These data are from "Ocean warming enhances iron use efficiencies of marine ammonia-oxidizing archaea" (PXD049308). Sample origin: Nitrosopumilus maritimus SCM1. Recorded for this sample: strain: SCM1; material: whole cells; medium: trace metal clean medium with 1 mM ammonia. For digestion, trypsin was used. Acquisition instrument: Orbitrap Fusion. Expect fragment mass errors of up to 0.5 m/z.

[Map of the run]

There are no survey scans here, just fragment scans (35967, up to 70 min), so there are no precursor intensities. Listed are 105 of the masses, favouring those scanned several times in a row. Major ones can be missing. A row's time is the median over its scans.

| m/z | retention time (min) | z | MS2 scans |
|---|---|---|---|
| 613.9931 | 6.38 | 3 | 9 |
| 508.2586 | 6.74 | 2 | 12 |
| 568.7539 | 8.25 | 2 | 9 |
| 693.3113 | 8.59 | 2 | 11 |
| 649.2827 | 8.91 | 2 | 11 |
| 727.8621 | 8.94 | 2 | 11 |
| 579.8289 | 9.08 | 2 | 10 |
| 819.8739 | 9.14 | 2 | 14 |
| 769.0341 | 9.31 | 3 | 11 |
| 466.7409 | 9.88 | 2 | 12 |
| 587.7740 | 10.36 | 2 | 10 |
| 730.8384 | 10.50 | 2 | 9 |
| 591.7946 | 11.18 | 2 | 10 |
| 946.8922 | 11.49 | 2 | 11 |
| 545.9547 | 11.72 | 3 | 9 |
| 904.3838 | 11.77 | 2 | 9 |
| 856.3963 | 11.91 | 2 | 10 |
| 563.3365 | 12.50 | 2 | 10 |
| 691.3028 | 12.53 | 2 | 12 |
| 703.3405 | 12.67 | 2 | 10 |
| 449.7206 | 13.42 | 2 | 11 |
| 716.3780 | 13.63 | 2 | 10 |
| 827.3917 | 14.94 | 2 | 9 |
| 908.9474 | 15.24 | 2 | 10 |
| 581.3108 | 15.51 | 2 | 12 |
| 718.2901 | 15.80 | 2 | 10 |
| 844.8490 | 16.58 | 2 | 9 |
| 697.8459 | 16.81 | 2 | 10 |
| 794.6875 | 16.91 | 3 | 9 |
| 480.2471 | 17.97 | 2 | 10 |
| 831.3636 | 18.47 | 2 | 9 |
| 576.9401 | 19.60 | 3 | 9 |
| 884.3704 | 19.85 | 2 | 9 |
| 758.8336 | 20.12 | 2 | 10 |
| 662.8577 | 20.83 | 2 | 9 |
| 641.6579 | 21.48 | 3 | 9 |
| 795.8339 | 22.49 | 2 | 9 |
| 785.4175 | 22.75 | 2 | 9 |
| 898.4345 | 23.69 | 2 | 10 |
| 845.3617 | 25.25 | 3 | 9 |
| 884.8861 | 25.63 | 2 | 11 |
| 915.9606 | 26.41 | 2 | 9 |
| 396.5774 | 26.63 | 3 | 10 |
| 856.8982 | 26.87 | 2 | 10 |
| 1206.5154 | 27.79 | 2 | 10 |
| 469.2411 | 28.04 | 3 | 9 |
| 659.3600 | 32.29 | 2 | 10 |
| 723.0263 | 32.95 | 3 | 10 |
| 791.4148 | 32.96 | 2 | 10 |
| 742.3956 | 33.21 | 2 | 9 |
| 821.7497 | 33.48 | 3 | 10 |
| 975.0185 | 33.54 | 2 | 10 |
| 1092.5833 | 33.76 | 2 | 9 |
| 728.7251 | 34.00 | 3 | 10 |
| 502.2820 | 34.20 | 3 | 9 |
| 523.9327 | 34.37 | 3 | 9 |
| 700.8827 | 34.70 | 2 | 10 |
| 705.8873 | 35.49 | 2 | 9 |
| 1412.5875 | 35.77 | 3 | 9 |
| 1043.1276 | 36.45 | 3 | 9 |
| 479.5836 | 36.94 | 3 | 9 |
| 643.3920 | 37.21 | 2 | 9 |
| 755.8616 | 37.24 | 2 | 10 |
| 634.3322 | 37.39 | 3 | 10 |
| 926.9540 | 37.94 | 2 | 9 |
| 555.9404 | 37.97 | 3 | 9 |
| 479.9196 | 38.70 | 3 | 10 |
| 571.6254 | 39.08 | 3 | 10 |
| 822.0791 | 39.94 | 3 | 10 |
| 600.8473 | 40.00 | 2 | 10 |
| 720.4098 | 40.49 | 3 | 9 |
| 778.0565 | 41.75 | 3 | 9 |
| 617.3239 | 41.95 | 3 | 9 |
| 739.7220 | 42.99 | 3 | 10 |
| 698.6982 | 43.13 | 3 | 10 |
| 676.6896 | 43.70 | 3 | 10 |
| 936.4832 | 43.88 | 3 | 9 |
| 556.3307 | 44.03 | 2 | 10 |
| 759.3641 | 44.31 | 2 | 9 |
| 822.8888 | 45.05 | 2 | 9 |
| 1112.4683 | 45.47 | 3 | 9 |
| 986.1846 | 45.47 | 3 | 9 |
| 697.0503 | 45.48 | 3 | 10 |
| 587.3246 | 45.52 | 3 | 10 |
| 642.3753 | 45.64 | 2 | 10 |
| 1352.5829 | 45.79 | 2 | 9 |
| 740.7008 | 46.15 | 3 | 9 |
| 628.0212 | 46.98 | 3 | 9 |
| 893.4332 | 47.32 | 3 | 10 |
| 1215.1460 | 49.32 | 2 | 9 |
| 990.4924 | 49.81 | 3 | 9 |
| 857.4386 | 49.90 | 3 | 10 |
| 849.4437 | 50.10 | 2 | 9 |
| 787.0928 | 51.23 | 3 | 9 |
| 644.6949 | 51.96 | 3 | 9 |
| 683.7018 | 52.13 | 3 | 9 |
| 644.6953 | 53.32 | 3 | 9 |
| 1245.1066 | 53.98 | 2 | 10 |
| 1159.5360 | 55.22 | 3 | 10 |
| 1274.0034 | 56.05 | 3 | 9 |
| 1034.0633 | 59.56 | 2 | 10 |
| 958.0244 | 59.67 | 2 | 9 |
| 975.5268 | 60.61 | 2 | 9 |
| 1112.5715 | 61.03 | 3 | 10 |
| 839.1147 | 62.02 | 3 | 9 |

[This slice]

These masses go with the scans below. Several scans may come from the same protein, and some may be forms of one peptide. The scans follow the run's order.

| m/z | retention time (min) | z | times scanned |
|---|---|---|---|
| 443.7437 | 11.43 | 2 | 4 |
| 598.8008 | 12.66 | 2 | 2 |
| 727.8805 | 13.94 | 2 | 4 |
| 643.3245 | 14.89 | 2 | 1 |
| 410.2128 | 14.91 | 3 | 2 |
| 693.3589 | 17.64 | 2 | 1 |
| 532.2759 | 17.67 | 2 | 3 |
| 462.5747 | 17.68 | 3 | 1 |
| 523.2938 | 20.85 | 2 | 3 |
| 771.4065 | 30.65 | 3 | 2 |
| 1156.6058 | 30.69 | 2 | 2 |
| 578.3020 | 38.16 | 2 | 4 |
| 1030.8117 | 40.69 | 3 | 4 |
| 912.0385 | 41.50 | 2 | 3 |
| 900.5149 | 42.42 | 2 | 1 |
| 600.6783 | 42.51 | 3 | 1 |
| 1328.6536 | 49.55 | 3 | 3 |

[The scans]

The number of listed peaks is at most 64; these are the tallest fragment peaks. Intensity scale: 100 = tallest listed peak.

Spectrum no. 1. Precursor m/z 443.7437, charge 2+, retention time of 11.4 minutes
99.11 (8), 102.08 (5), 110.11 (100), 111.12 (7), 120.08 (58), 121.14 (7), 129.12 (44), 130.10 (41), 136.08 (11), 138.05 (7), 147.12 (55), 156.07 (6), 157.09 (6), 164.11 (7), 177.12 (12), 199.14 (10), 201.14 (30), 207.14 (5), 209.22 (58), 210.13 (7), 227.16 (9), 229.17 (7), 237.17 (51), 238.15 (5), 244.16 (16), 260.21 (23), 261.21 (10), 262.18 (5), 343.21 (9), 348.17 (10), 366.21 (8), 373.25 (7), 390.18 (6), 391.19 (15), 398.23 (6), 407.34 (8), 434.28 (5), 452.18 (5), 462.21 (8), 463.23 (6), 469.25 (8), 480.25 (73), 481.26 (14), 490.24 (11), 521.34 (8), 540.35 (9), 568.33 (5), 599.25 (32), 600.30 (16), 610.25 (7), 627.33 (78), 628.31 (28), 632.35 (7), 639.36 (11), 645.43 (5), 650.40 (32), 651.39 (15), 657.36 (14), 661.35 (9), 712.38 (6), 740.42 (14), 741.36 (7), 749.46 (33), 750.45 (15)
Putative IDs: {"HVENFLK": "99%"}
Source protein: peptidylprolyl isomerase (Nmar_0007, A9A4Z8)
Identified fragments:
- 147.12: y_1
- 260.21: y_2
- 407.34: y_3
- 521.34: y_4
- 650.40: y_5
- 749.46: y_6
- 237.17: b_2
- 366.21: b_3
- 480.25: b_4
- 627.33: b_5
- 740.42: b_6
- 129.12: y_1-H2O
- 390.18: y_3-NH3
- 632.35: y_5-H2O
- 348.17: b_3-H2O
- 462.21: b_4-H2O
- 610.25: b_5-NH3
- 209.22: a_2
- 712.38: a_6
- 120.08: immonium F
- 481.26: b_4 iso1
- 628.31: b_5 iso1
- 651.39: y_5 iso1
- 741.36: b_6 iso1
- 750.45: y_6 iso1

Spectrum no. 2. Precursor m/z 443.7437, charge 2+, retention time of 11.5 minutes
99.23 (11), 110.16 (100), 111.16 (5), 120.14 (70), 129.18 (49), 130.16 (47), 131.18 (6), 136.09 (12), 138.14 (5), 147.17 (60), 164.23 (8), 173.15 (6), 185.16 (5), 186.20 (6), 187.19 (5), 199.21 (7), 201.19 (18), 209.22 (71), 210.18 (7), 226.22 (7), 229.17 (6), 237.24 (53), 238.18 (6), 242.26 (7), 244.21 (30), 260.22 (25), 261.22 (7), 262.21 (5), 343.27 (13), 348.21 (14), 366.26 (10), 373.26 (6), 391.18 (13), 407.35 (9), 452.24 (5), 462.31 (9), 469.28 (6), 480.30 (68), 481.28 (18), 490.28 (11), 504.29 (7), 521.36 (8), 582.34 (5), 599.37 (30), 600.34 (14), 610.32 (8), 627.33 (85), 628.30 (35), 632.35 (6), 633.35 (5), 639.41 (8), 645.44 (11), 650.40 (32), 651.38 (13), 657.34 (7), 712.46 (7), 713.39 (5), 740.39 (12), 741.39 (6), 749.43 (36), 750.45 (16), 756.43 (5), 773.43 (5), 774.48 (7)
The same precursor as scan 1 and at about the same time. The peaks in common include that scan's b_5, b_6, y_1, y_2, y_3, y_4, y_5 and y_6.
Putative IDs: {"HVENFLK": "99%"}
Source protein: peptidylprolyl isomerase (Nmar_0007, A9A4Z8)
Identified fragments:
- 147.17: y_1
- 260.22: y_2
- 407.35: y_3
- 521.36: y_4
- 650.40: y_5
- 749.43: y_6
- 237.24: b_2
- 366.26: b_3
- 480.30: b_4
- 627.33: b_5
- 740.39: b_6
- 129.18: y_1-H2O
- 242.26: y_2-H2O
- 504.29: y_4-NH3
- 632.35: y_5-H2O
- 348.21: b_3-H2O
- 462.31: b_4-H2O
- 610.32: b_5-NH3
- 209.22: a_2
- 452.24: a_4
- 599.37: a_5
- 712.46: a_6
- 120.14: immonium F
- 481.28: b_4 iso1
- 628.30: b_5 iso1
- 651.38: y_5 iso1
- 741.39: b_6 iso1
- 750.45: y_6 iso1

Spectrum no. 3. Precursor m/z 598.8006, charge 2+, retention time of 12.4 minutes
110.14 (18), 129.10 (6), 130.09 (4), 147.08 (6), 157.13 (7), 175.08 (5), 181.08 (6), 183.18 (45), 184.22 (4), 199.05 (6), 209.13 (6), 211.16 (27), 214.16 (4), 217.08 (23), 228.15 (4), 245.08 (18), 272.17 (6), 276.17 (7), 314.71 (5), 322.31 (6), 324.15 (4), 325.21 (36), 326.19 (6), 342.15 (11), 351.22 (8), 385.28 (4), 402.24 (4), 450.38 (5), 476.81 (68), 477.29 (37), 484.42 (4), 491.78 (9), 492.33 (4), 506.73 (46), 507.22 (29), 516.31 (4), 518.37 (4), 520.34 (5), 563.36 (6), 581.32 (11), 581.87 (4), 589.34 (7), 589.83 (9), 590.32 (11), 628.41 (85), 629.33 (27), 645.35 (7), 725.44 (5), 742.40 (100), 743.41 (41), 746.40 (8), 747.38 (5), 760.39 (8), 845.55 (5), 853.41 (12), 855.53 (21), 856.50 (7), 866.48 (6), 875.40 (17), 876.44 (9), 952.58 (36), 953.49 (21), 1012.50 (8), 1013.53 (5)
Putative IDs: {"DEPINPEQVR": "99%"}
Source protein: peptidylprolyl isomerase (Nmar_0007, A9A4Z8)
Identified fragments:
- 175.08: y_1
- 402.24: y_3
- 628.41: y_5
- 314.71: y_5^2
- 742.40: y_6
- 855.53: y_7
- 952.58: y_8
- 476.81: y_8^2
- 245.08: b_2
- 342.15: b_3
- 157.13: y_1-H2O
- 385.28: y_3-NH3
- 725.44: y_6-NH3
- 324.15: b_3-H2O
- 217.08: a_2
- 589.83: prec-H2O^2
- 629.33: y_5 iso1
- 743.41: y_6 iso1
- 856.50: y_7 iso1
- 953.49: y_8 iso1

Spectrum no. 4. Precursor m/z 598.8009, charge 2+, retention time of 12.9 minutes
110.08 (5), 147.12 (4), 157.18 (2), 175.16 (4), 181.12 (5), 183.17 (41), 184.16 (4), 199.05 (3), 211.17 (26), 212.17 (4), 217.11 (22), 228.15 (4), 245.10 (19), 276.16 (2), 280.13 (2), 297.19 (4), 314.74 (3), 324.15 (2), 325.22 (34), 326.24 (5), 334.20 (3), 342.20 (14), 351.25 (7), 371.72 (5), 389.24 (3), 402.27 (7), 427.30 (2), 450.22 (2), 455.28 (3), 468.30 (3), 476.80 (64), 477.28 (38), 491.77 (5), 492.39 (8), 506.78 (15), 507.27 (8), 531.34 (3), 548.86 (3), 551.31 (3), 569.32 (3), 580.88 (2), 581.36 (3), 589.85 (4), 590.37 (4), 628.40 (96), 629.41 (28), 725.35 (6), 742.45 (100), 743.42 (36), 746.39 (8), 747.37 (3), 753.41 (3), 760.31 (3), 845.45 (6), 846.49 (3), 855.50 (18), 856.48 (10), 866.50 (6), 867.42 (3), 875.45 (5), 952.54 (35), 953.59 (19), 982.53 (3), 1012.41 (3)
Same precursor as scan 3 and at about the same time. The peaks in common include that scan's y_1, y_3, y_5, y_5^2, y_6, y_7, y_8 and y_8^2.
Putative IDs: {"DEPINPEQVR": "99%"}
Source protein: peptidylprolyl isomerase (Nmar_0007, A9A4Z8)
Identified fragments:
- 175.16: y_1
- 402.27: y_3
- 531.34: y_4
- 628.40: y_5
- 314.74: y_5^2
- 742.45: y_6
- 371.72: y_6^2
- 855.50: y_7
- 952.54: y_8
- 476.80: y_8^2
- 245.10: b_2
- 342.20: b_3
- 455.28: b_4
- 569.32: b_5
- 157.18: y_1-H2O
- 725.35: y_6-NH3
- 324.15: b_3-H2O
- 551.31: b_5-H2O
- 217.11: a_2
- 427.30: a_4
- 589.85: prec-H2O^2
- 629.41: y_5 iso1
- 743.42: y_6 iso1
- 856.48: y_7 iso1
- 953.59: y_8 iso1

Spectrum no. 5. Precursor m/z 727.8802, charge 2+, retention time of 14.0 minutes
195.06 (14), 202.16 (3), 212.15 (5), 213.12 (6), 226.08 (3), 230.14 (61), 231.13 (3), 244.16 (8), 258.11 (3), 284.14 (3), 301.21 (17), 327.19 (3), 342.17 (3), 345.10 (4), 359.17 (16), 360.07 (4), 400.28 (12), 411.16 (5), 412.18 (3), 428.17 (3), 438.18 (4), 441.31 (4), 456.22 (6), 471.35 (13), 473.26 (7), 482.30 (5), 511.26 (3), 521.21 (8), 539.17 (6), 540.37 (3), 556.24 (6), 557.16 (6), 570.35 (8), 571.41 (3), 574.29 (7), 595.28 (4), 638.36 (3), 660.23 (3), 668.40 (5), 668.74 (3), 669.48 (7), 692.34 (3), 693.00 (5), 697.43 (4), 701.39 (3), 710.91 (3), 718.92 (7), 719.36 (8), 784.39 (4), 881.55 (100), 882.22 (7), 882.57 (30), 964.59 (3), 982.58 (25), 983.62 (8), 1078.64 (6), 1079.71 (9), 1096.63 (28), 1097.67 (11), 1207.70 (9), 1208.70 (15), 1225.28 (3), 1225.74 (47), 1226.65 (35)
Putative IDs: {"TQENTPDVVAVGPK": "99%"}
Source protein: peptidylprolyl isomerase (Nmar_0007, A9A4Z8)
Identified fragments:
- 244.16: y_2
- 301.21: y_3
- 400.28: y_4
- 471.35: y_5
- 570.35: y_6
- 669.48: y_7
- 784.39: y_8
- 881.55: y_9
- 441.31: y_9^2
- 982.58: y_10
- 1096.63: y_11
- 1225.74: y_12
- 230.14: b_2
- 359.17: b_3
- 473.26: b_4
- 574.29: b_5
- 284.14: y_3-NH3
- 964.59: y_10-H2O
- 1078.64: y_11-H2O
- 1207.70: y_12-H2O
- 1208.70: y_12-NH3
- 212.15: b_2-H2O
- 213.12: b_2-NH3
- 342.17: b_3-NH3
- 456.22: b_4-NH3
- 556.24: b_5-H2O
- 202.16: a_2
- 718.92: prec-H2O^2
- 360.07: b_3 iso1
- 571.41: y_6 iso1
- 983.62: y_10 iso1
- 1097.67: y_11 iso1
- 1226.65: y_12 iso1

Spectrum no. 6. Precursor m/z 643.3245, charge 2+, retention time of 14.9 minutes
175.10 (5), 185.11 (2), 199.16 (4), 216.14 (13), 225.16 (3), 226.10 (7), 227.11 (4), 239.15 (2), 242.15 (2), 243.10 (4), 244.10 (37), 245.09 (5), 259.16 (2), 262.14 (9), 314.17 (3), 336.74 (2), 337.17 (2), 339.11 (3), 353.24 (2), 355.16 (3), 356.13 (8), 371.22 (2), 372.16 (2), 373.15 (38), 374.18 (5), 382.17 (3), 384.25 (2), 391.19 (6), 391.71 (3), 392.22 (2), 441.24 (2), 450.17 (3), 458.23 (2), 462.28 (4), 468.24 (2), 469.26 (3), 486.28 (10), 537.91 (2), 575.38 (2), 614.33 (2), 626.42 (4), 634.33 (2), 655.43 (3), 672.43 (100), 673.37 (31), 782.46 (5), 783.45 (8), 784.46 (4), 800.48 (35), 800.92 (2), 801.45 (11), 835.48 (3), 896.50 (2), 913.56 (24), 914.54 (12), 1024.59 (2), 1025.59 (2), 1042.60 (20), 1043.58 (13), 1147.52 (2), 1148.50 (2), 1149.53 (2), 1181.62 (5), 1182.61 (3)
Putative IDs: {"NEELQPLAESR": "99%"}
Source protein: peptidylprolyl isomerase (Nmar_0007, A9A4Z8)
Identified fragments:
- 175.10: y_1
- 262.14: y_2
- 391.19: y_3
- 462.28: y_4
- 672.43: y_6
- 336.74: y_6^2
- 800.48: y_7
- 913.56: y_8
- 1042.60: y_9
- 244.10: b_2
- 373.15: b_3
- 486.28: b_4
- 614.33: b_5
- 655.43: y_6-NH3
- 782.46: y_7-H2O
- 783.45: y_7-NH3
- 1025.59: y_9-NH3
- 226.10: b_2-H2O
- 355.16: b_3-H2O
- 356.13: b_3-NH3
- 468.24: b_4-H2O
- 469.26: b_4-NH3
- 216.14: a_2
- 673.37: y_6 iso1
- 784.46: y_7-NH3 iso1
- 914.54: y_8 iso1
- 1043.58: y_9 iso1

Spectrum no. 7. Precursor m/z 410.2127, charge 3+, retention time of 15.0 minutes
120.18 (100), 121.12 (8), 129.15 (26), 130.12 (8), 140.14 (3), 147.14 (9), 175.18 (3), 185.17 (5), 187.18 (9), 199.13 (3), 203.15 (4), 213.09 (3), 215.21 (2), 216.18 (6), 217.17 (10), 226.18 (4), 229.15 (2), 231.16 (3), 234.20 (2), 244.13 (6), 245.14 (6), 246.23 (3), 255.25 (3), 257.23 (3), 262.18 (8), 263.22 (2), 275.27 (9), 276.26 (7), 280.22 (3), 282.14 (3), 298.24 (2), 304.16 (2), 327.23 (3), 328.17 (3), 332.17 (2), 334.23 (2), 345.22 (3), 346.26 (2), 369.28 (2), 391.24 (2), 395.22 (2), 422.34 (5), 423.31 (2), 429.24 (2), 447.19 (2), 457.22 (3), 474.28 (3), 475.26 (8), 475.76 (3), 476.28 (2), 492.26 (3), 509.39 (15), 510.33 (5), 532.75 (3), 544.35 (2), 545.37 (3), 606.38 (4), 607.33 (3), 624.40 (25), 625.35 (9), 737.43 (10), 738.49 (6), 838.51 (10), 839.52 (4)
Putative IDs: {"FNETIDSFKK": "99%"}
Source protein: peptidylprolyl isomerase (Nmar_0007, A9A4Z8)
Identified fragments:
- 147.14: y_1
- 275.27: y_2
- 422.34: y_3
- 509.39: y_4
- 624.40: y_5
- 737.43: y_6
- 369.28: y_6^2
- 838.51: y_7
- 262.18: b_2
- 391.24: b_3
- 492.26: b_4
- 129.15: y_1-H2O
- 257.23: y_2-H2O
- 606.38: y_5-H2O
- 244.13: b_2-H2O
- 245.14: b_2-NH3
- 474.28: b_4-H2O
- 234.20: a_2
- 120.18: immonium F
- 423.31: y_3 iso1
- 510.33: y_4 iso1
- 625.35: y_5 iso1
- 738.49: y_6 iso1
- 839.52: y_7 iso1

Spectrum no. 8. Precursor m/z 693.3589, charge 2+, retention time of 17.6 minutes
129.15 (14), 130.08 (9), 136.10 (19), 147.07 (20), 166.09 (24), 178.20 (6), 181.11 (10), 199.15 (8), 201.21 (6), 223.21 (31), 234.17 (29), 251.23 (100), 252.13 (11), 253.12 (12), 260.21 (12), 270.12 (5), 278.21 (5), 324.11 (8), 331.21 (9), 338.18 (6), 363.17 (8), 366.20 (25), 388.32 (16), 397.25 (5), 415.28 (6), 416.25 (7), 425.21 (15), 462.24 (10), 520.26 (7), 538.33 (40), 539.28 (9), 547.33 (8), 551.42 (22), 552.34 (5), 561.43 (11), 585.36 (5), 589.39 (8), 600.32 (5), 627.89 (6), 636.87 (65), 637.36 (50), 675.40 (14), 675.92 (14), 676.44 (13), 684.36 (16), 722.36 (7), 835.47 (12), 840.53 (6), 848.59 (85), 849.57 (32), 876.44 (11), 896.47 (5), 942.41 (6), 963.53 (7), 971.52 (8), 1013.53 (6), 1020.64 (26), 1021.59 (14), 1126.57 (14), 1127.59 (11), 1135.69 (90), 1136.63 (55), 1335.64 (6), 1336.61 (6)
Putative IDs: {"LHDGDPSIYGAIK": "99%"}
Source protein: Precorrin-4 C11-methyltransferase (Nmar_0059, A9A550)
Identified fragments:
- 147.07: y_1
- 260.21: y_2
- 331.21: y_3
- 388.32: y_4
- 551.42: y_5
- 848.59: y_8
- 963.53: y_9
- 1020.64: y_10
- 1135.69: y_11
- 636.87: y_12^2
- 251.23: b_2
- 366.20: b_3
- 538.33: b_5
- 722.36: b_7
- 835.47: b_8
- 1126.57: b_11
- 129.15: y_1-H2O
- 627.89: y_12-H2O^2
- 234.17: b_2-NH3
- 520.26: b_5-H2O
- 223.21: a_2
- 338.18: a_3
- 684.36: prec-H2O^2
- 136.10: immonium Y
- 539.28: b_5 iso1
- 552.34: y_5 iso1
- 849.57: y_8 iso1
- 1021.59: y_10 iso1
- 1127.59: b_11 iso1
- 1136.63: y_11 iso1

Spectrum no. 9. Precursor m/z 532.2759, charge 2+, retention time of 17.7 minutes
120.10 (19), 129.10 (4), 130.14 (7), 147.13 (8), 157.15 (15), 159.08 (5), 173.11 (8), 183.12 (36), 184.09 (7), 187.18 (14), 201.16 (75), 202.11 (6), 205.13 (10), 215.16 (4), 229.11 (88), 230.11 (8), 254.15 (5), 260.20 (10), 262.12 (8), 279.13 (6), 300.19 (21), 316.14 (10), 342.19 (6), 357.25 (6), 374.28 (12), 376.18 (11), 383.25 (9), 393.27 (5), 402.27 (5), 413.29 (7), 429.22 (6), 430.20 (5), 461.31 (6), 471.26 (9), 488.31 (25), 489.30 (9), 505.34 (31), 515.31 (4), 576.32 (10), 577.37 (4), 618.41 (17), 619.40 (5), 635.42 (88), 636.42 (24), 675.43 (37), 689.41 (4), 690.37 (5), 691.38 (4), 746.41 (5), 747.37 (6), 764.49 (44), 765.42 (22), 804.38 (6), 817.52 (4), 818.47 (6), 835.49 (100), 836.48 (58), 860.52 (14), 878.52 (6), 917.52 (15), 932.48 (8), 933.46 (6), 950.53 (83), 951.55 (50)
Putative IDs: {"LDAEFNNIK": "99%"}
Source protein: peptidylprolyl isomerase (Nmar_0007, A9A4Z8)
Identified fragments:
- 147.13: y_1
- 260.20: y_2
- 374.28: y_3
- 488.31: y_4
- 635.42: y_5
- 764.49: y_6
- 835.49: y_7
- 950.53: y_8
- 229.11: b_2
- 300.19: b_3
- 429.22: b_4
- 576.32: b_5
- 690.37: b_6
- 804.38: b_7
- 917.52: b_8
- 129.10: y_1-H2O
- 130.14: y_1-NH3
- 357.25: y_3-NH3
- 471.26: y_4-NH3
- 618.41: y_5-NH3
- 746.41: y_6-H2O
- 747.37: y_6-NH3
- 817.52: y_7-H2O
- 818.47: y_7-NH3
- 932.48: y_8-H2O
- 201.16: a_2
- 120.10: immonium F
- 489.30: y_4 iso1
- 577.37: b_5 iso1
- 619.40: y_5-NH3 iso1
- 636.42: y_5 iso1
- 765.42: y_6 iso1
- 836.48: y_7 iso1
- 951.55: y_8 iso1

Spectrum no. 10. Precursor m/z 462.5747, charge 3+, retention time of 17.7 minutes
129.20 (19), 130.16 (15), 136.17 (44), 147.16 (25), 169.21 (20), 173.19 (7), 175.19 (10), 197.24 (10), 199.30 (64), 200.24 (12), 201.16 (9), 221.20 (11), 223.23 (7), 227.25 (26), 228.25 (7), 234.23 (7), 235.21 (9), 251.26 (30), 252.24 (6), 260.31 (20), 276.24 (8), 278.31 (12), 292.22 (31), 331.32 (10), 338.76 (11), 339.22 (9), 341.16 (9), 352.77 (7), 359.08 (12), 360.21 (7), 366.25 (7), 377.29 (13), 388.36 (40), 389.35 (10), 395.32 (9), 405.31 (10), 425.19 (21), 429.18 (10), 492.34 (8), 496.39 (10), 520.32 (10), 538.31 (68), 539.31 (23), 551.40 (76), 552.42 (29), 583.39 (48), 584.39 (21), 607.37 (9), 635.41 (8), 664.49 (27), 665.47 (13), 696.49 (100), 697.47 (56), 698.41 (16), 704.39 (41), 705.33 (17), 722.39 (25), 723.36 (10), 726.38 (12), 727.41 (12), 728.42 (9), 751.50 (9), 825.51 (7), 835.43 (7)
The same neutral mass as scan 8, at another charge and at about the same time. The peaks in common include scan 8's b_5, b_7, b_8, y_1, y_2, y_3, y_4 and y_5.
Putative IDs: {"LHDGDPSIYGAIK": "99%"}
Source protein: Precorrin-4 C11-methyltransferase (Nmar_0059, A9A550)
Identified fragments:
- 147.16: y_1
- 260.31: y_2
- 331.32: y_3
- 388.36: y_4
- 551.40: y_5
- 276.24: y_5^2
- 664.49: y_6
- 751.50: y_7
- 251.26: b_2
- 366.25: b_3
- 538.31: b_5
- 635.41: b_6
- 722.39: b_7
- 835.43: b_8
- 129.20: y_1-H2O
- 234.23: b_2-NH3
- 405.31: b_4-H2O
- 520.32: b_5-H2O
- 704.39: b_7-H2O
- 352.77: b_7-H2O^2
- 223.23: a_2
- 395.32: a_4
- 425.19: y_12^3 or y_8^2
- 136.17: immonium Y
- 389.35: y_4 iso1
- 539.31: b_5 iso1
- 552.42: y_5 iso1
- 665.47: y_6 iso1
- 705.33: b_7-H2O iso1
- 723.36: b_7 iso1

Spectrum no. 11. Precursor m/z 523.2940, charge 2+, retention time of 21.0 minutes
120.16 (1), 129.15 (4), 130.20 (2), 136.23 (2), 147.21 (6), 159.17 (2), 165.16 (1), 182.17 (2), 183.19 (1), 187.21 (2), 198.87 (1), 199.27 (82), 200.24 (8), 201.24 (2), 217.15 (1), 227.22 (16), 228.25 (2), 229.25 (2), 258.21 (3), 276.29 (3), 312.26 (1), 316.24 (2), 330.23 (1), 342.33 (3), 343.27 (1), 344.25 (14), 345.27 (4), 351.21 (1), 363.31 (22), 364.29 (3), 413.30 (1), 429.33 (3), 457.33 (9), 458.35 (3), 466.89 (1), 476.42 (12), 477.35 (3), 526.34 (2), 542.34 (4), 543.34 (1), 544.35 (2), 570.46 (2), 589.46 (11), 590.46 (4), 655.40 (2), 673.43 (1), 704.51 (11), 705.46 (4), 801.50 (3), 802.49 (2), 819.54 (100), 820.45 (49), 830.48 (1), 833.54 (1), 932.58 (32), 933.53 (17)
Putative IDs: {"IIDDIISEK": "99%"}
Source protein: peptidylprolyl isomerase (Nmar_0007, A9A4Z8)
Identified fragments:
- 147.21: y_1
- 276.29: y_2
- 363.31: y_3
- 476.42: y_4
- 589.46: y_5
- 704.51: y_6
- 819.54: y_7
- 932.58: y_8
- 227.22: b_2
- 342.33: b_3
- 457.33: b_4
- 570.46: b_5
- 129.15: y_1-H2O
- 258.21: y_2-H2O
- 801.50: y_7-H2O
- 199.27: a_2
- 429.33: a_4
- 542.34: a_5
- 364.29: y_3 iso1
- 477.35: y_4 iso1
- 590.46: y_5 iso1
- 705.46: y_6 iso1
- 820.45: y_7 iso1
- 933.53: y_8 iso1

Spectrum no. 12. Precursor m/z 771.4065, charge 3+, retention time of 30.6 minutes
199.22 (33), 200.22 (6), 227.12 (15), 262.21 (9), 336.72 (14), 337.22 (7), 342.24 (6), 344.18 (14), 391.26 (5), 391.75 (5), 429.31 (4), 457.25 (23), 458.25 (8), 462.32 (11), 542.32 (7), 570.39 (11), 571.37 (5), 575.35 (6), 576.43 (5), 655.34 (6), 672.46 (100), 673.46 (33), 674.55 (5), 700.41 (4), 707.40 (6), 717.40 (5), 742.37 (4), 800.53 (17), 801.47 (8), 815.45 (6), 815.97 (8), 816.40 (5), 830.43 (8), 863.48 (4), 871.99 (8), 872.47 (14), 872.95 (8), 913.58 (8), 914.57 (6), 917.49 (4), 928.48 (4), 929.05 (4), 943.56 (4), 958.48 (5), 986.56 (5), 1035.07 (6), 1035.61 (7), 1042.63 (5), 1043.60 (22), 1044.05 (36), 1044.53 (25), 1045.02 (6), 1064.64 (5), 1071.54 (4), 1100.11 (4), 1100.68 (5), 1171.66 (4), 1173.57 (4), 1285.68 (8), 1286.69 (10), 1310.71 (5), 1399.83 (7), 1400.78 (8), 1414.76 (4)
Compared with scan 6, this peptide measures about 1026.56 Da heavier. The peaks in common include scan 6's y_2, y_3, y_4, y_6, y_6^2, y_7, y_8 and y_9. Moved by the same mass: scan 6's b_3 to 1399.83 (b_12 here).
Putative IDs: {"IIDDIISEKNEELQPLAESR": "99%"}
Source protein: peptidylprolyl isomerase (Nmar_0007, A9A4Z8)
Identified fragments:
- 262.21: y_2
- 391.26: y_3
- 462.32: y_4
- 575.35: y_5
- 672.46: y_6
- 336.72: y_6^2
- 800.53: y_7
- 913.58: y_8
- 1042.63: y_9
- 1171.66: y_10
- 1285.68: y_11
- 707.40: y_12^2
- 815.45: y_14^2
- 871.99: y_15^2
- 928.48: y_16^2
- 1043.60: y_18^2
- 1100.11: y_19^2
- 227.12: b_2
- 342.24: b_3
- 457.25: b_4
- 570.39: b_5
- 1399.83: b_12
- 700.41: b_12^2
- 199.22: a_2
- 429.31: a_4
- 458.25: b_4 iso1
- 673.46: y_6 iso1
- 801.47: y_7 iso1
- 914.57: y_8 iso1
- 1400.78: b_12 iso1

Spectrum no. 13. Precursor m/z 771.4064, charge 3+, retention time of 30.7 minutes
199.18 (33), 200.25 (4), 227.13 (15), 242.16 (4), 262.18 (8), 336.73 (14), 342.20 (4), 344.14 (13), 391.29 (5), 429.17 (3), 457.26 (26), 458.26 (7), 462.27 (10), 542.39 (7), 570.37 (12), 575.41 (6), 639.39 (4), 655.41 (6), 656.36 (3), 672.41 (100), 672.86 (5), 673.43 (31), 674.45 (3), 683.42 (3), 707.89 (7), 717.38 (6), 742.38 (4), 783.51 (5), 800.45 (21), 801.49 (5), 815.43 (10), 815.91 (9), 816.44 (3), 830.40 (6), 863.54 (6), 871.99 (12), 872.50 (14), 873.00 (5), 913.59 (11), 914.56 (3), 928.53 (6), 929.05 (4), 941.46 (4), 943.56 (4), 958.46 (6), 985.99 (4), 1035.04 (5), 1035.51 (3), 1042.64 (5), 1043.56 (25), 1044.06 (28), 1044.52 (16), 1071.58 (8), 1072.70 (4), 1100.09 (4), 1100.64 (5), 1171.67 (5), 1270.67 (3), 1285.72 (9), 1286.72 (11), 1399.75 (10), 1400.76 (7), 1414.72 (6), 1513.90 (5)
The same precursor as scan 12 and at about the same time. Shared peaks include that scan's y_9, y_10, y_11, y_14^2, y_15^2, y_16^2, y_18^2 and y_19^2.
Putative IDs: {"IIDDIISEKNEELQPLAESR": "99%"}
Source protein: peptidylprolyl isomerase (Nmar_0007, A9A4Z8)
Identified fragments:
- 262.18: y_2
- 391.29: y_3
- 462.27: y_4
- 575.41: y_5
- 672.41: y_6
- 336.73: y_6^2
- 800.45: y_7
- 913.59: y_8
- 1042.64: y_9
- 1171.67: y_10
- 1285.72: y_11
- 815.43: y_14^2
- 871.99: y_15^2
- 928.53: y_16^2
- 985.99: y_17^2
- 1043.56: y_18^2
- 1100.09: y_19^2
- 227.13: b_2
- 342.20: b_3
- 457.26: b_4
- 570.37: b_5
- 683.42: b_6
- 1270.67: b_11
- 1399.75: b_12
- 783.51: y_7-NH3
- 199.18: a_2
- 542.39: a_5
- 458.26: b_4 iso1
- 801.49: y_7 iso1
- 914.56: y_8 iso1
- 1400.76: b_12 iso1

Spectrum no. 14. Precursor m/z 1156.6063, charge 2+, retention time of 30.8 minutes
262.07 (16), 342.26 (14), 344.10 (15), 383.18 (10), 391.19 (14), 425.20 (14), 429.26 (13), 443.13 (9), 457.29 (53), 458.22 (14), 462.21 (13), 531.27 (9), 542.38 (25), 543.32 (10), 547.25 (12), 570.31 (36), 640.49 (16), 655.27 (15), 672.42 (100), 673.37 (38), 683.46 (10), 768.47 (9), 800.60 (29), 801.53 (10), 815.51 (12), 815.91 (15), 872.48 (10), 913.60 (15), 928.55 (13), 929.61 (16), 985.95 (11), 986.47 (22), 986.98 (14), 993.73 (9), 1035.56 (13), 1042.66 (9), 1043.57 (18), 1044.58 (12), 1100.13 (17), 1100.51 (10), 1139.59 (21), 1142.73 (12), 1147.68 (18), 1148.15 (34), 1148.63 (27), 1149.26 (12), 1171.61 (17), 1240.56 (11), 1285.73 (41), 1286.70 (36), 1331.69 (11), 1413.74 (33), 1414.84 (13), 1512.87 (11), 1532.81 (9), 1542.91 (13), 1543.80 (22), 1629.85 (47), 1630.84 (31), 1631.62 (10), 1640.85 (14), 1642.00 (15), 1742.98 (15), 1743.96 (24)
The same neutral mass as scan 12, at another charge and at about the same time. Shared peaks include scan 12's y_8, y_9, y_10, y_11, y_14^2, y_16^2, y_18^2 and y_19^2.
Putative IDs: {"IIDDIISEKNEELQPLAESR": "99%"}
Source protein: peptidylprolyl isomerase (Nmar_0007, A9A4Z8)
Identified fragments:
- 262.07: y_2
- 391.19: y_3
- 462.21: y_4
- 672.42: y_6
- 800.60: y_7
- 913.60: y_8
- 1042.66: y_9
- 1171.61: y_10
- 1285.73: y_11
- 1413.74: y_12
- 1542.91: y_13
- 1629.85: y_14
- 815.51: y_14^2
- 1742.98: y_15
- 928.55: y_16^2
- 985.95: y_17^2
- 1043.57: y_18^2
- 1100.13: y_19^2
- 342.26: b_3
- 457.29: b_4
- 570.31: b_5
- 683.46: b_6
- 1512.87: b_13
- 1640.85: b_14
- 429.26: a_4
- 542.38: a_5
- 1147.68: prec-H2O^2
- 458.22: b_4 iso1
- 673.37: y_6 iso1
- 801.53: y_7 iso1
- 1286.70: y_11 iso1
- 1414.84: y_12 iso1
- 1630.84: y_14 iso1
- 1642.00: b_14 iso1

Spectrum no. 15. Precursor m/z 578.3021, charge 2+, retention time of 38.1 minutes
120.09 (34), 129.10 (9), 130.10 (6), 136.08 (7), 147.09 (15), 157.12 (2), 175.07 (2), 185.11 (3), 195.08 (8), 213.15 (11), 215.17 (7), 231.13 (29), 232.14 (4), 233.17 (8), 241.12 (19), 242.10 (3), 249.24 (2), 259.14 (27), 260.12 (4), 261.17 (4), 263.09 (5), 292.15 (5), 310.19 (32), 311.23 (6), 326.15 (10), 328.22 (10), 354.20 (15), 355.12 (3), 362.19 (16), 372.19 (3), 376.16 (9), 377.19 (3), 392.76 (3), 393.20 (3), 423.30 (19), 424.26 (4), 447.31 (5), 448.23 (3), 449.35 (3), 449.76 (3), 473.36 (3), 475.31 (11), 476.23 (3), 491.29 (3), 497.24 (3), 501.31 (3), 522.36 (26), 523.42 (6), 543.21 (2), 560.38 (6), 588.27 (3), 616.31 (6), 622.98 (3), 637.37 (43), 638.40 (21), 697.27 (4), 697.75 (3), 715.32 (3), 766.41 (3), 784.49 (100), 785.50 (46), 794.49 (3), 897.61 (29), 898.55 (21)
Putative IDs: {"EEIFDVLYK": "99%"}
Source protein: Precorrin-4 C11-methyltransferase (Nmar_0059, A9A550)
Identified fragments:
- 147.09: y_1
- 310.19: y_2
- 423.30: y_3
- 522.36: y_4
- 637.37: y_5
- 784.49: y_6
- 392.76: y_6^2
- 897.61: y_7
- 449.35: y_7^2
- 259.14: b_2
- 372.19: b_3
- 129.10: y_1-H2O
- 292.15: y_2-H2O
- 766.41: y_6-H2O
- 241.12: b_2-H2O
- 354.20: b_3-H2O
- 501.31: b_4-H2O
- 616.31: b_5-H2O
- 715.32: b_6-H2O
- 231.13: a_2
- 491.29: a_4
- 120.09: immonium F
- 136.08: immonium Y
- 355.12: b_3-H2O iso1
- 424.26: y_3 iso1
- 523.42: y_4 iso1
- 638.40: y_5 iso1
- 785.50: y_6 iso1
- 898.55: y_7 iso1

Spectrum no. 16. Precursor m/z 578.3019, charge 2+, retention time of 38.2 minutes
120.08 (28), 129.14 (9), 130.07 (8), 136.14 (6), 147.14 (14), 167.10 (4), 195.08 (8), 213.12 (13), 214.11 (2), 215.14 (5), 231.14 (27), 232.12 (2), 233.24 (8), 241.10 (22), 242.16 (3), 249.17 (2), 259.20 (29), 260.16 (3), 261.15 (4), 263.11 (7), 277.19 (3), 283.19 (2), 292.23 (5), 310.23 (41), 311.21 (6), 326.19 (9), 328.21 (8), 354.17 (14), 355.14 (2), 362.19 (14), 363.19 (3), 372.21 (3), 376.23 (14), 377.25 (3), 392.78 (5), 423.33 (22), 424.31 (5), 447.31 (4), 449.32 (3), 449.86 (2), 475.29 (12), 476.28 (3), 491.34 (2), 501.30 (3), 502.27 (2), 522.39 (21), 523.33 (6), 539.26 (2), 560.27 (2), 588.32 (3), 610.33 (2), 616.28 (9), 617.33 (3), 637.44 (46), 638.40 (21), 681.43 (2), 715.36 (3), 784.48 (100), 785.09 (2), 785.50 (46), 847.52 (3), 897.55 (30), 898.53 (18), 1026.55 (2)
Same precursor as scan 15 and at about the same time. Recurring here: scan 15's y_2, y_3, y_4, y_5, y_6, y_6^2, y_7 and y_7^2.
Putative IDs: {"EEIFDVLYK": "99%"}
Source protein: Precorrin-4 C11-methyltransferase (Nmar_0059, A9A550)
Identified fragments:
- 147.14: y_1
- 310.23: y_2
- 423.33: y_3
- 522.39: y_4
- 637.44: y_5
- 784.48: y_6
- 392.78: y_6^2
- 897.55: y_7
- 449.32: y_7^2
- 1026.55: y_8
- 259.20: b_2
- 372.21: b_3
- 129.14: y_1-H2O
- 292.23: y_2-H2O
- 241.10: b_2-H2O
- 354.17: b_3-H2O
- 501.30: b_4-H2O
- 616.28: b_5-H2O
- 715.36: b_6-H2O
- 231.14: a_2
- 491.34: a_4
- 120.08: immonium F
- 136.14: immonium Y
- 355.14: b_3-H2O iso1
- 424.31: y_3 iso1
- 523.33: y_4 iso1
- 617.33: b_5-H2O iso1
- 638.40: y_5 iso1
- 898.53: y_7 iso1

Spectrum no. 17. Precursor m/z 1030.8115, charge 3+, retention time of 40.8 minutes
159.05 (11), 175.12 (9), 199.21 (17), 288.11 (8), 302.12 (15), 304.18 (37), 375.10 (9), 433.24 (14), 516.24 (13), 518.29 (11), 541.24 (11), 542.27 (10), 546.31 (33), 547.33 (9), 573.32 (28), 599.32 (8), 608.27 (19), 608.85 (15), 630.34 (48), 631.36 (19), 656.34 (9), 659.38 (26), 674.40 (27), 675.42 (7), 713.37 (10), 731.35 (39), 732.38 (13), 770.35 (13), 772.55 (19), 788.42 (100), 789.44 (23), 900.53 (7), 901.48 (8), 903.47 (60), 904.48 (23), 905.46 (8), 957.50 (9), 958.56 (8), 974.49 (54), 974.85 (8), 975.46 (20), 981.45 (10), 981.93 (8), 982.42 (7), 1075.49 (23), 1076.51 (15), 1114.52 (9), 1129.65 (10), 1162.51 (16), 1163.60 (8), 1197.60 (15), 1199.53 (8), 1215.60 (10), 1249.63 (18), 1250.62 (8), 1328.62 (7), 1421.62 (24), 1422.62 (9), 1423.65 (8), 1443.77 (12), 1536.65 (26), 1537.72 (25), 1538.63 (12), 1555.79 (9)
Putative IDs: {"IIPGFMIQGGDPNTIDGDSSTWGTGGPDER": "99%"}
Source protein: peptidylprolyl isomerase (Nmar_0007, A9A4Z8)
Identified fragments:
- 175.12: y_1
- 304.18: y_2
- 516.24: y_4
- 573.32: y_5
- 630.34: y_6
- 731.35: y_7
- 788.42: y_8
- 974.49: y_9
- 1075.49: y_10
- 1162.51: y_11
- 1249.63: y_12
- 1421.62: y_14
- 1536.65: y_15
- 981.45: y_19^2
- 659.38: b_6
- 772.55: b_7
- 900.53: b_8
- 957.50: b_9
- 1129.65: b_11
- 713.37: y_7-H2O
- 770.35: y_8-H2O
- 199.21: a_2
- 159.05: immonium W
- 631.36: y_6 iso1
- 732.38: y_7 iso1
- 789.44: y_8 iso1
- 1076.51: y_10 iso1
- 1163.60: y_11 iso1
- 1422.62: y_14 iso1
- 1537.72: y_15 iso1

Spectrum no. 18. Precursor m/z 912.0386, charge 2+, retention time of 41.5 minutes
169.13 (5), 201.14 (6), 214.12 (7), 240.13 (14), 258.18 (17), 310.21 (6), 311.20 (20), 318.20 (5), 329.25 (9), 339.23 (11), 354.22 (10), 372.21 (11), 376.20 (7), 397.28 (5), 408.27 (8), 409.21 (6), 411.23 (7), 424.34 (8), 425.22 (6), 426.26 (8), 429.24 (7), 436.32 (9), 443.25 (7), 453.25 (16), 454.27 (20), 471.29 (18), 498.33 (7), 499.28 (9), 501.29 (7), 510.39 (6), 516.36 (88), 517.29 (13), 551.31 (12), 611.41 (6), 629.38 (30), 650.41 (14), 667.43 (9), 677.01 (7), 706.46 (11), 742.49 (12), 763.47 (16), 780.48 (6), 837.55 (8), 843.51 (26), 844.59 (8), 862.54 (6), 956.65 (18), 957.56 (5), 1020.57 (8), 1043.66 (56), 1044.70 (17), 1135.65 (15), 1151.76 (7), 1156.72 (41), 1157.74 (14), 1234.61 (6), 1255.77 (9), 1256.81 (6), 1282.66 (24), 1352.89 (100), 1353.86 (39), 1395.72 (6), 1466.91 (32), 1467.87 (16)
Putative IDs: {"VGTVNPVISLTILPTNGK": "99%"}
Source protein: peptidylprolyl isomerase (Nmar_0007, A9A4Z8)
Identified fragments:
- 318.20: y_3
- 516.36: y_5
- 629.38: y_6
- 742.49: y_7
- 843.51: y_8
- 956.65: y_9
- 1043.66: y_10
- 1156.72: y_11
- 1255.77: y_12
- 1352.89: y_13
- 677.01: y_13^2
- 1466.91: y_14
- 862.54: y_17^2
- 258.18: b_3
- 471.29: b_5
- 667.43: b_7
- 780.48: b_8
- 498.33: y_5-H2O
- 499.28: y_5-NH3
- 611.41: y_6-H2O
- 240.13: b_3-H2O
- 339.23: b_4-H2O
- 453.25: b_5-H2O
- 454.27: b_5-NH3
- 551.31: b_6-NH3
- 650.41: b_7-NH3
- 763.47: b_8-NH3
- 329.25: a_4
- 443.25: a_5
- 517.29: y_5 iso1
- 844.59: y_8 iso1
- 957.56: y_9 iso1
- 1044.70: y_10 iso1
- 1157.74: y_11 iso1
- 1256.81: y_12 iso1
- 1353.86: y_13 iso1
- 1467.87: y_14 iso1

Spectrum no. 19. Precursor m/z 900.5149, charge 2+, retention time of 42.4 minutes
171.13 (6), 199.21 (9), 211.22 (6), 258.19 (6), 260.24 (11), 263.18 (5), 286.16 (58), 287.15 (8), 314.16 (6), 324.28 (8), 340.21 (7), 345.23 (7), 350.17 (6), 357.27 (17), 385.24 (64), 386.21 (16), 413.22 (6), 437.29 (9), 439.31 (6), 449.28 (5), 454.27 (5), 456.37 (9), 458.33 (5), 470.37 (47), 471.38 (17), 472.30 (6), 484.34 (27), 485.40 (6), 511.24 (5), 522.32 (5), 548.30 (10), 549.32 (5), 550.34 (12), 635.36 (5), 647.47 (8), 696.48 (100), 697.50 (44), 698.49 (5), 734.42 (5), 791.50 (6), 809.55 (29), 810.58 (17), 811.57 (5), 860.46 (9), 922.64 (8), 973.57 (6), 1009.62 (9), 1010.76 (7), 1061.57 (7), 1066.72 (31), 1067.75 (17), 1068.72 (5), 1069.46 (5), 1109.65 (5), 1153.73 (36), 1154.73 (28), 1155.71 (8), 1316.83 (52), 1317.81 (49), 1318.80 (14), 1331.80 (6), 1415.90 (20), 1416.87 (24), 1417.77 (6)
Putative IDs: {"ADVVVYSGSLIPEPILK": "99%"}
Source protein: Precorrin-4 C11-methyltransferase (Nmar_0059, A9A550)
Identified fragments:
- 260.24: y_2
- 470.37: y_4
- 696.48: y_6
- 809.55: y_7
- 922.64: y_8
- 1009.62: y_9
- 1066.72: y_10
- 1153.73: y_11
- 1316.83: y_12
- 1415.90: y_13
- 286.16: b_3
- 385.24: b_4
- 484.34: b_5
- 647.47: b_6
- 734.42: b_7
- 860.46: b_9-H2O
- 973.57: b_10-H2O
- 258.19: a_3
- 357.27: a_4
- 456.37: a_5
- 386.21: b_4 iso1
- 471.38: y_4 iso1
- 485.40: b_5 iso1
- 697.50: y_6 iso1
- 810.58: y_7 iso1
- 1067.75: y_10 iso1
- 1154.73: y_11 iso1
- 1317.81: y_12 iso1

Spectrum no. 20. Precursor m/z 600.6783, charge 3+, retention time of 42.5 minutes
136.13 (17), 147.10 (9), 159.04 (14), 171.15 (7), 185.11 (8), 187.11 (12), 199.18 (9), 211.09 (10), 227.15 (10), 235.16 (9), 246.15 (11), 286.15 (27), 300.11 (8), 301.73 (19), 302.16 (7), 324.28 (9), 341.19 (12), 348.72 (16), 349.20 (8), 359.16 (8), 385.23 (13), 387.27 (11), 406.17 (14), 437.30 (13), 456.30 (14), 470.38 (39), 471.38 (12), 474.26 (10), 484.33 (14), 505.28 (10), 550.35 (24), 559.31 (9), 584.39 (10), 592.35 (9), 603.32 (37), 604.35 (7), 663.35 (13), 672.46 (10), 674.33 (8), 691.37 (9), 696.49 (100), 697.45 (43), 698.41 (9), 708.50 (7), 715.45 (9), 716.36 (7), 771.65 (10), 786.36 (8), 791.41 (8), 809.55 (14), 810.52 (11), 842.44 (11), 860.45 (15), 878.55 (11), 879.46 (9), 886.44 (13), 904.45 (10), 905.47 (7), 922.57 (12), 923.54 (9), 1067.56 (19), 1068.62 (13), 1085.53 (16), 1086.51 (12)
The same neutral mass as scan 19, in a different charge state and at about the same time. Shared peaks include scan 19's b_3, b_4, b_5, y_4, y_6, y_7 and y_8.
Putative IDs: {"ADVVVYSGSLIPEPILK": "99%"}
Source protein: Precorrin-4 C11-methyltransferase (Nmar_0059, A9A550)
Identified fragments:
- 147.10: y_1
- 470.38: y_4
- 300.11: y_5^2
- 696.49: y_6
- 348.72: y_6^2
- 809.55: y_7
- 922.57: y_8
- 505.28: y_9^2
- 708.50: y_13^2
- 187.11: b_2
- 286.15: b_3
- 385.23: b_4
- 484.33: b_5
- 791.41: b_8
- 878.55: b_9
- 387.27: b_8-H2O^2
- 860.45: b_9-H2O
- 592.35: b_12-H2O^2
- 159.04: a_2
- 456.30: a_5
- 136.13: immonium Y
- 471.38: y_4 iso1
- 697.45: y_6 iso1
- 923.54: y_8 iso1

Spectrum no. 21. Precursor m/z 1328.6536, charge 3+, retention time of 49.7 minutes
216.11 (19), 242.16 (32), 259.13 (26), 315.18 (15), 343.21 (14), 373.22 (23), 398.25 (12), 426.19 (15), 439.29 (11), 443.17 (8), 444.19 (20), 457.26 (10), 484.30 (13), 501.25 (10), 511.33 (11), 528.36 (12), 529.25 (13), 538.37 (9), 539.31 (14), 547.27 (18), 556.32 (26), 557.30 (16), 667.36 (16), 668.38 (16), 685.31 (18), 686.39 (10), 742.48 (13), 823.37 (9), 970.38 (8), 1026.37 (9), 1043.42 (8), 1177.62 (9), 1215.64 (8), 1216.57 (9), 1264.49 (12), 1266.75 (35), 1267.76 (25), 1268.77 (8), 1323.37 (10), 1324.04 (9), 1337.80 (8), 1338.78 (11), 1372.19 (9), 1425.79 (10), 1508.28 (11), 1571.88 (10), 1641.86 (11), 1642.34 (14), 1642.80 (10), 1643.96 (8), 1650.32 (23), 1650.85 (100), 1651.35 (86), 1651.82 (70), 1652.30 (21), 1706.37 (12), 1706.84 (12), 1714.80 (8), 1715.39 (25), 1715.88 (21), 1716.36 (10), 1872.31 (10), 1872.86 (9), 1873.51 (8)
Putative IDs: {"IQTNVEPSTGSQLFESEEHDIAFSAPAGWLLQQPEK": "90%"}
Source protein: peptidylprolyl isomerase (Nmar_0007, A9A4Z8)
Identified fragments:
- 373.22: y_3
- 501.25: y_4
- 742.48: y_6
- 1266.75: y_11
- 1337.80: y_12
- 1571.88: y_14
- 1650.32: y_30^2
- 1714.80: y_31^2
- 1872.31: y_34^2
- 242.16: b_2
- 343.21: b_3
- 457.26: b_4
- 556.32: b_5
- 685.31: b_6
- 970.38: b_9
- 1324.04: b_24^2
- 259.13: y_2-NH3
- 484.30: y_4-NH3
- 439.29: b_4-H2O
- 538.37: b_5-H2O
- 539.31: b_5-NH3
- 667.36: b_6-H2O
- 668.38: b_6-NH3
- 528.36: a_5
- 315.18: a_3 or y_5^2
- 686.39: b_6 iso1
- 1267.76: y_11 iso1

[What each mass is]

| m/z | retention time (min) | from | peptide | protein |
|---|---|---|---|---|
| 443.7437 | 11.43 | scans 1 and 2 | HVENFLK | peptidylprolyl isomerase (A9A4Z8) |
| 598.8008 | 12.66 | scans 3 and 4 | DEPINPEQVR | peptidylprolyl isomerase (A9A4Z8) |
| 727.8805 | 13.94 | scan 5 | TQENTPDVVAVGPK | peptidylprolyl isomerase (A9A4Z8) |
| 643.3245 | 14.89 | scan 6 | NEELQPLAESR | peptidylprolyl isomerase (A9A4Z8) |
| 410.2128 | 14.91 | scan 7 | FNETIDSFKK | peptidylprolyl isomerase (A9A4Z8) |
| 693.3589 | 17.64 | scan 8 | LHDGDPSIYGAIK | Precorrin-4 C11-methyltransferase (A9A550) |
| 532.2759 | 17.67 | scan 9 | LDAEFNNIK | peptidylprolyl isomerase (A9A4Z8) |
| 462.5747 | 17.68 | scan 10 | LHDGDPSIYGAIK | Precorrin-4 C11-methyltransferase (A9A550) |
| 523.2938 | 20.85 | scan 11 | IIDDIISEK | peptidylprolyl isomerase (A9A4Z8) |
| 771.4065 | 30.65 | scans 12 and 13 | IIDDIISEKNEELQPLAESR | peptidylprolyl isomerase (A9A4Z8) |
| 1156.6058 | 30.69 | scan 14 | IIDDIISEKNEELQPLAESR | peptidylprolyl isomerase (A9A4Z8) |
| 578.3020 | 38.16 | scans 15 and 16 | EEIFDVLYK | Precorrin-4 C11-methyltransferase (A9A550) |
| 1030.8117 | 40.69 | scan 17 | IIPGFMIQGGDPNTIDGDSSTWGTGGPDER | peptidylprolyl isomerase (A9A4Z8) |
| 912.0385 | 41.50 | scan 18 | VGTVNPVISLTILPTNGK | peptidylprolyl isomerase (A9A4Z8) |
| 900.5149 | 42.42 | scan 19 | ADVVVYSGSLIPEPILK | Precorrin-4 C11-methyltransferase (A9A550) |
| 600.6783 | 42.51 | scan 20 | ADVVVYSGSLIPEPILK | Precorrin-4 C11-methyltransferase (A9A550) |
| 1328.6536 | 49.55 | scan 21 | IQTNVEPSTGSQLFESEEHDIAFSAPAGWLLQQPEK | peptidylprolyl isomerase (A9A4Z8) |

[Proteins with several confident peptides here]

- Scans 1, 2, 3, 4, 5, 6, 7, 9, 11, 12, 13, 14, 17, 18 and 21: 11 peptides of peptidylprolyl isomerase (Nmar_0007, A9A4Z8). These scans cover residues 59-65, 80-118, 180-189, 213-300 and 367-376 of its 509 residues.
- Scans 8, 10, 15, 16, 19 and 20: 3 peptides of Precorrin-4 C11-methyltransferase (Nmar_0059, A9A550). These scans cover residues 28-44, 60-68 and 79-91 of its 256 residues.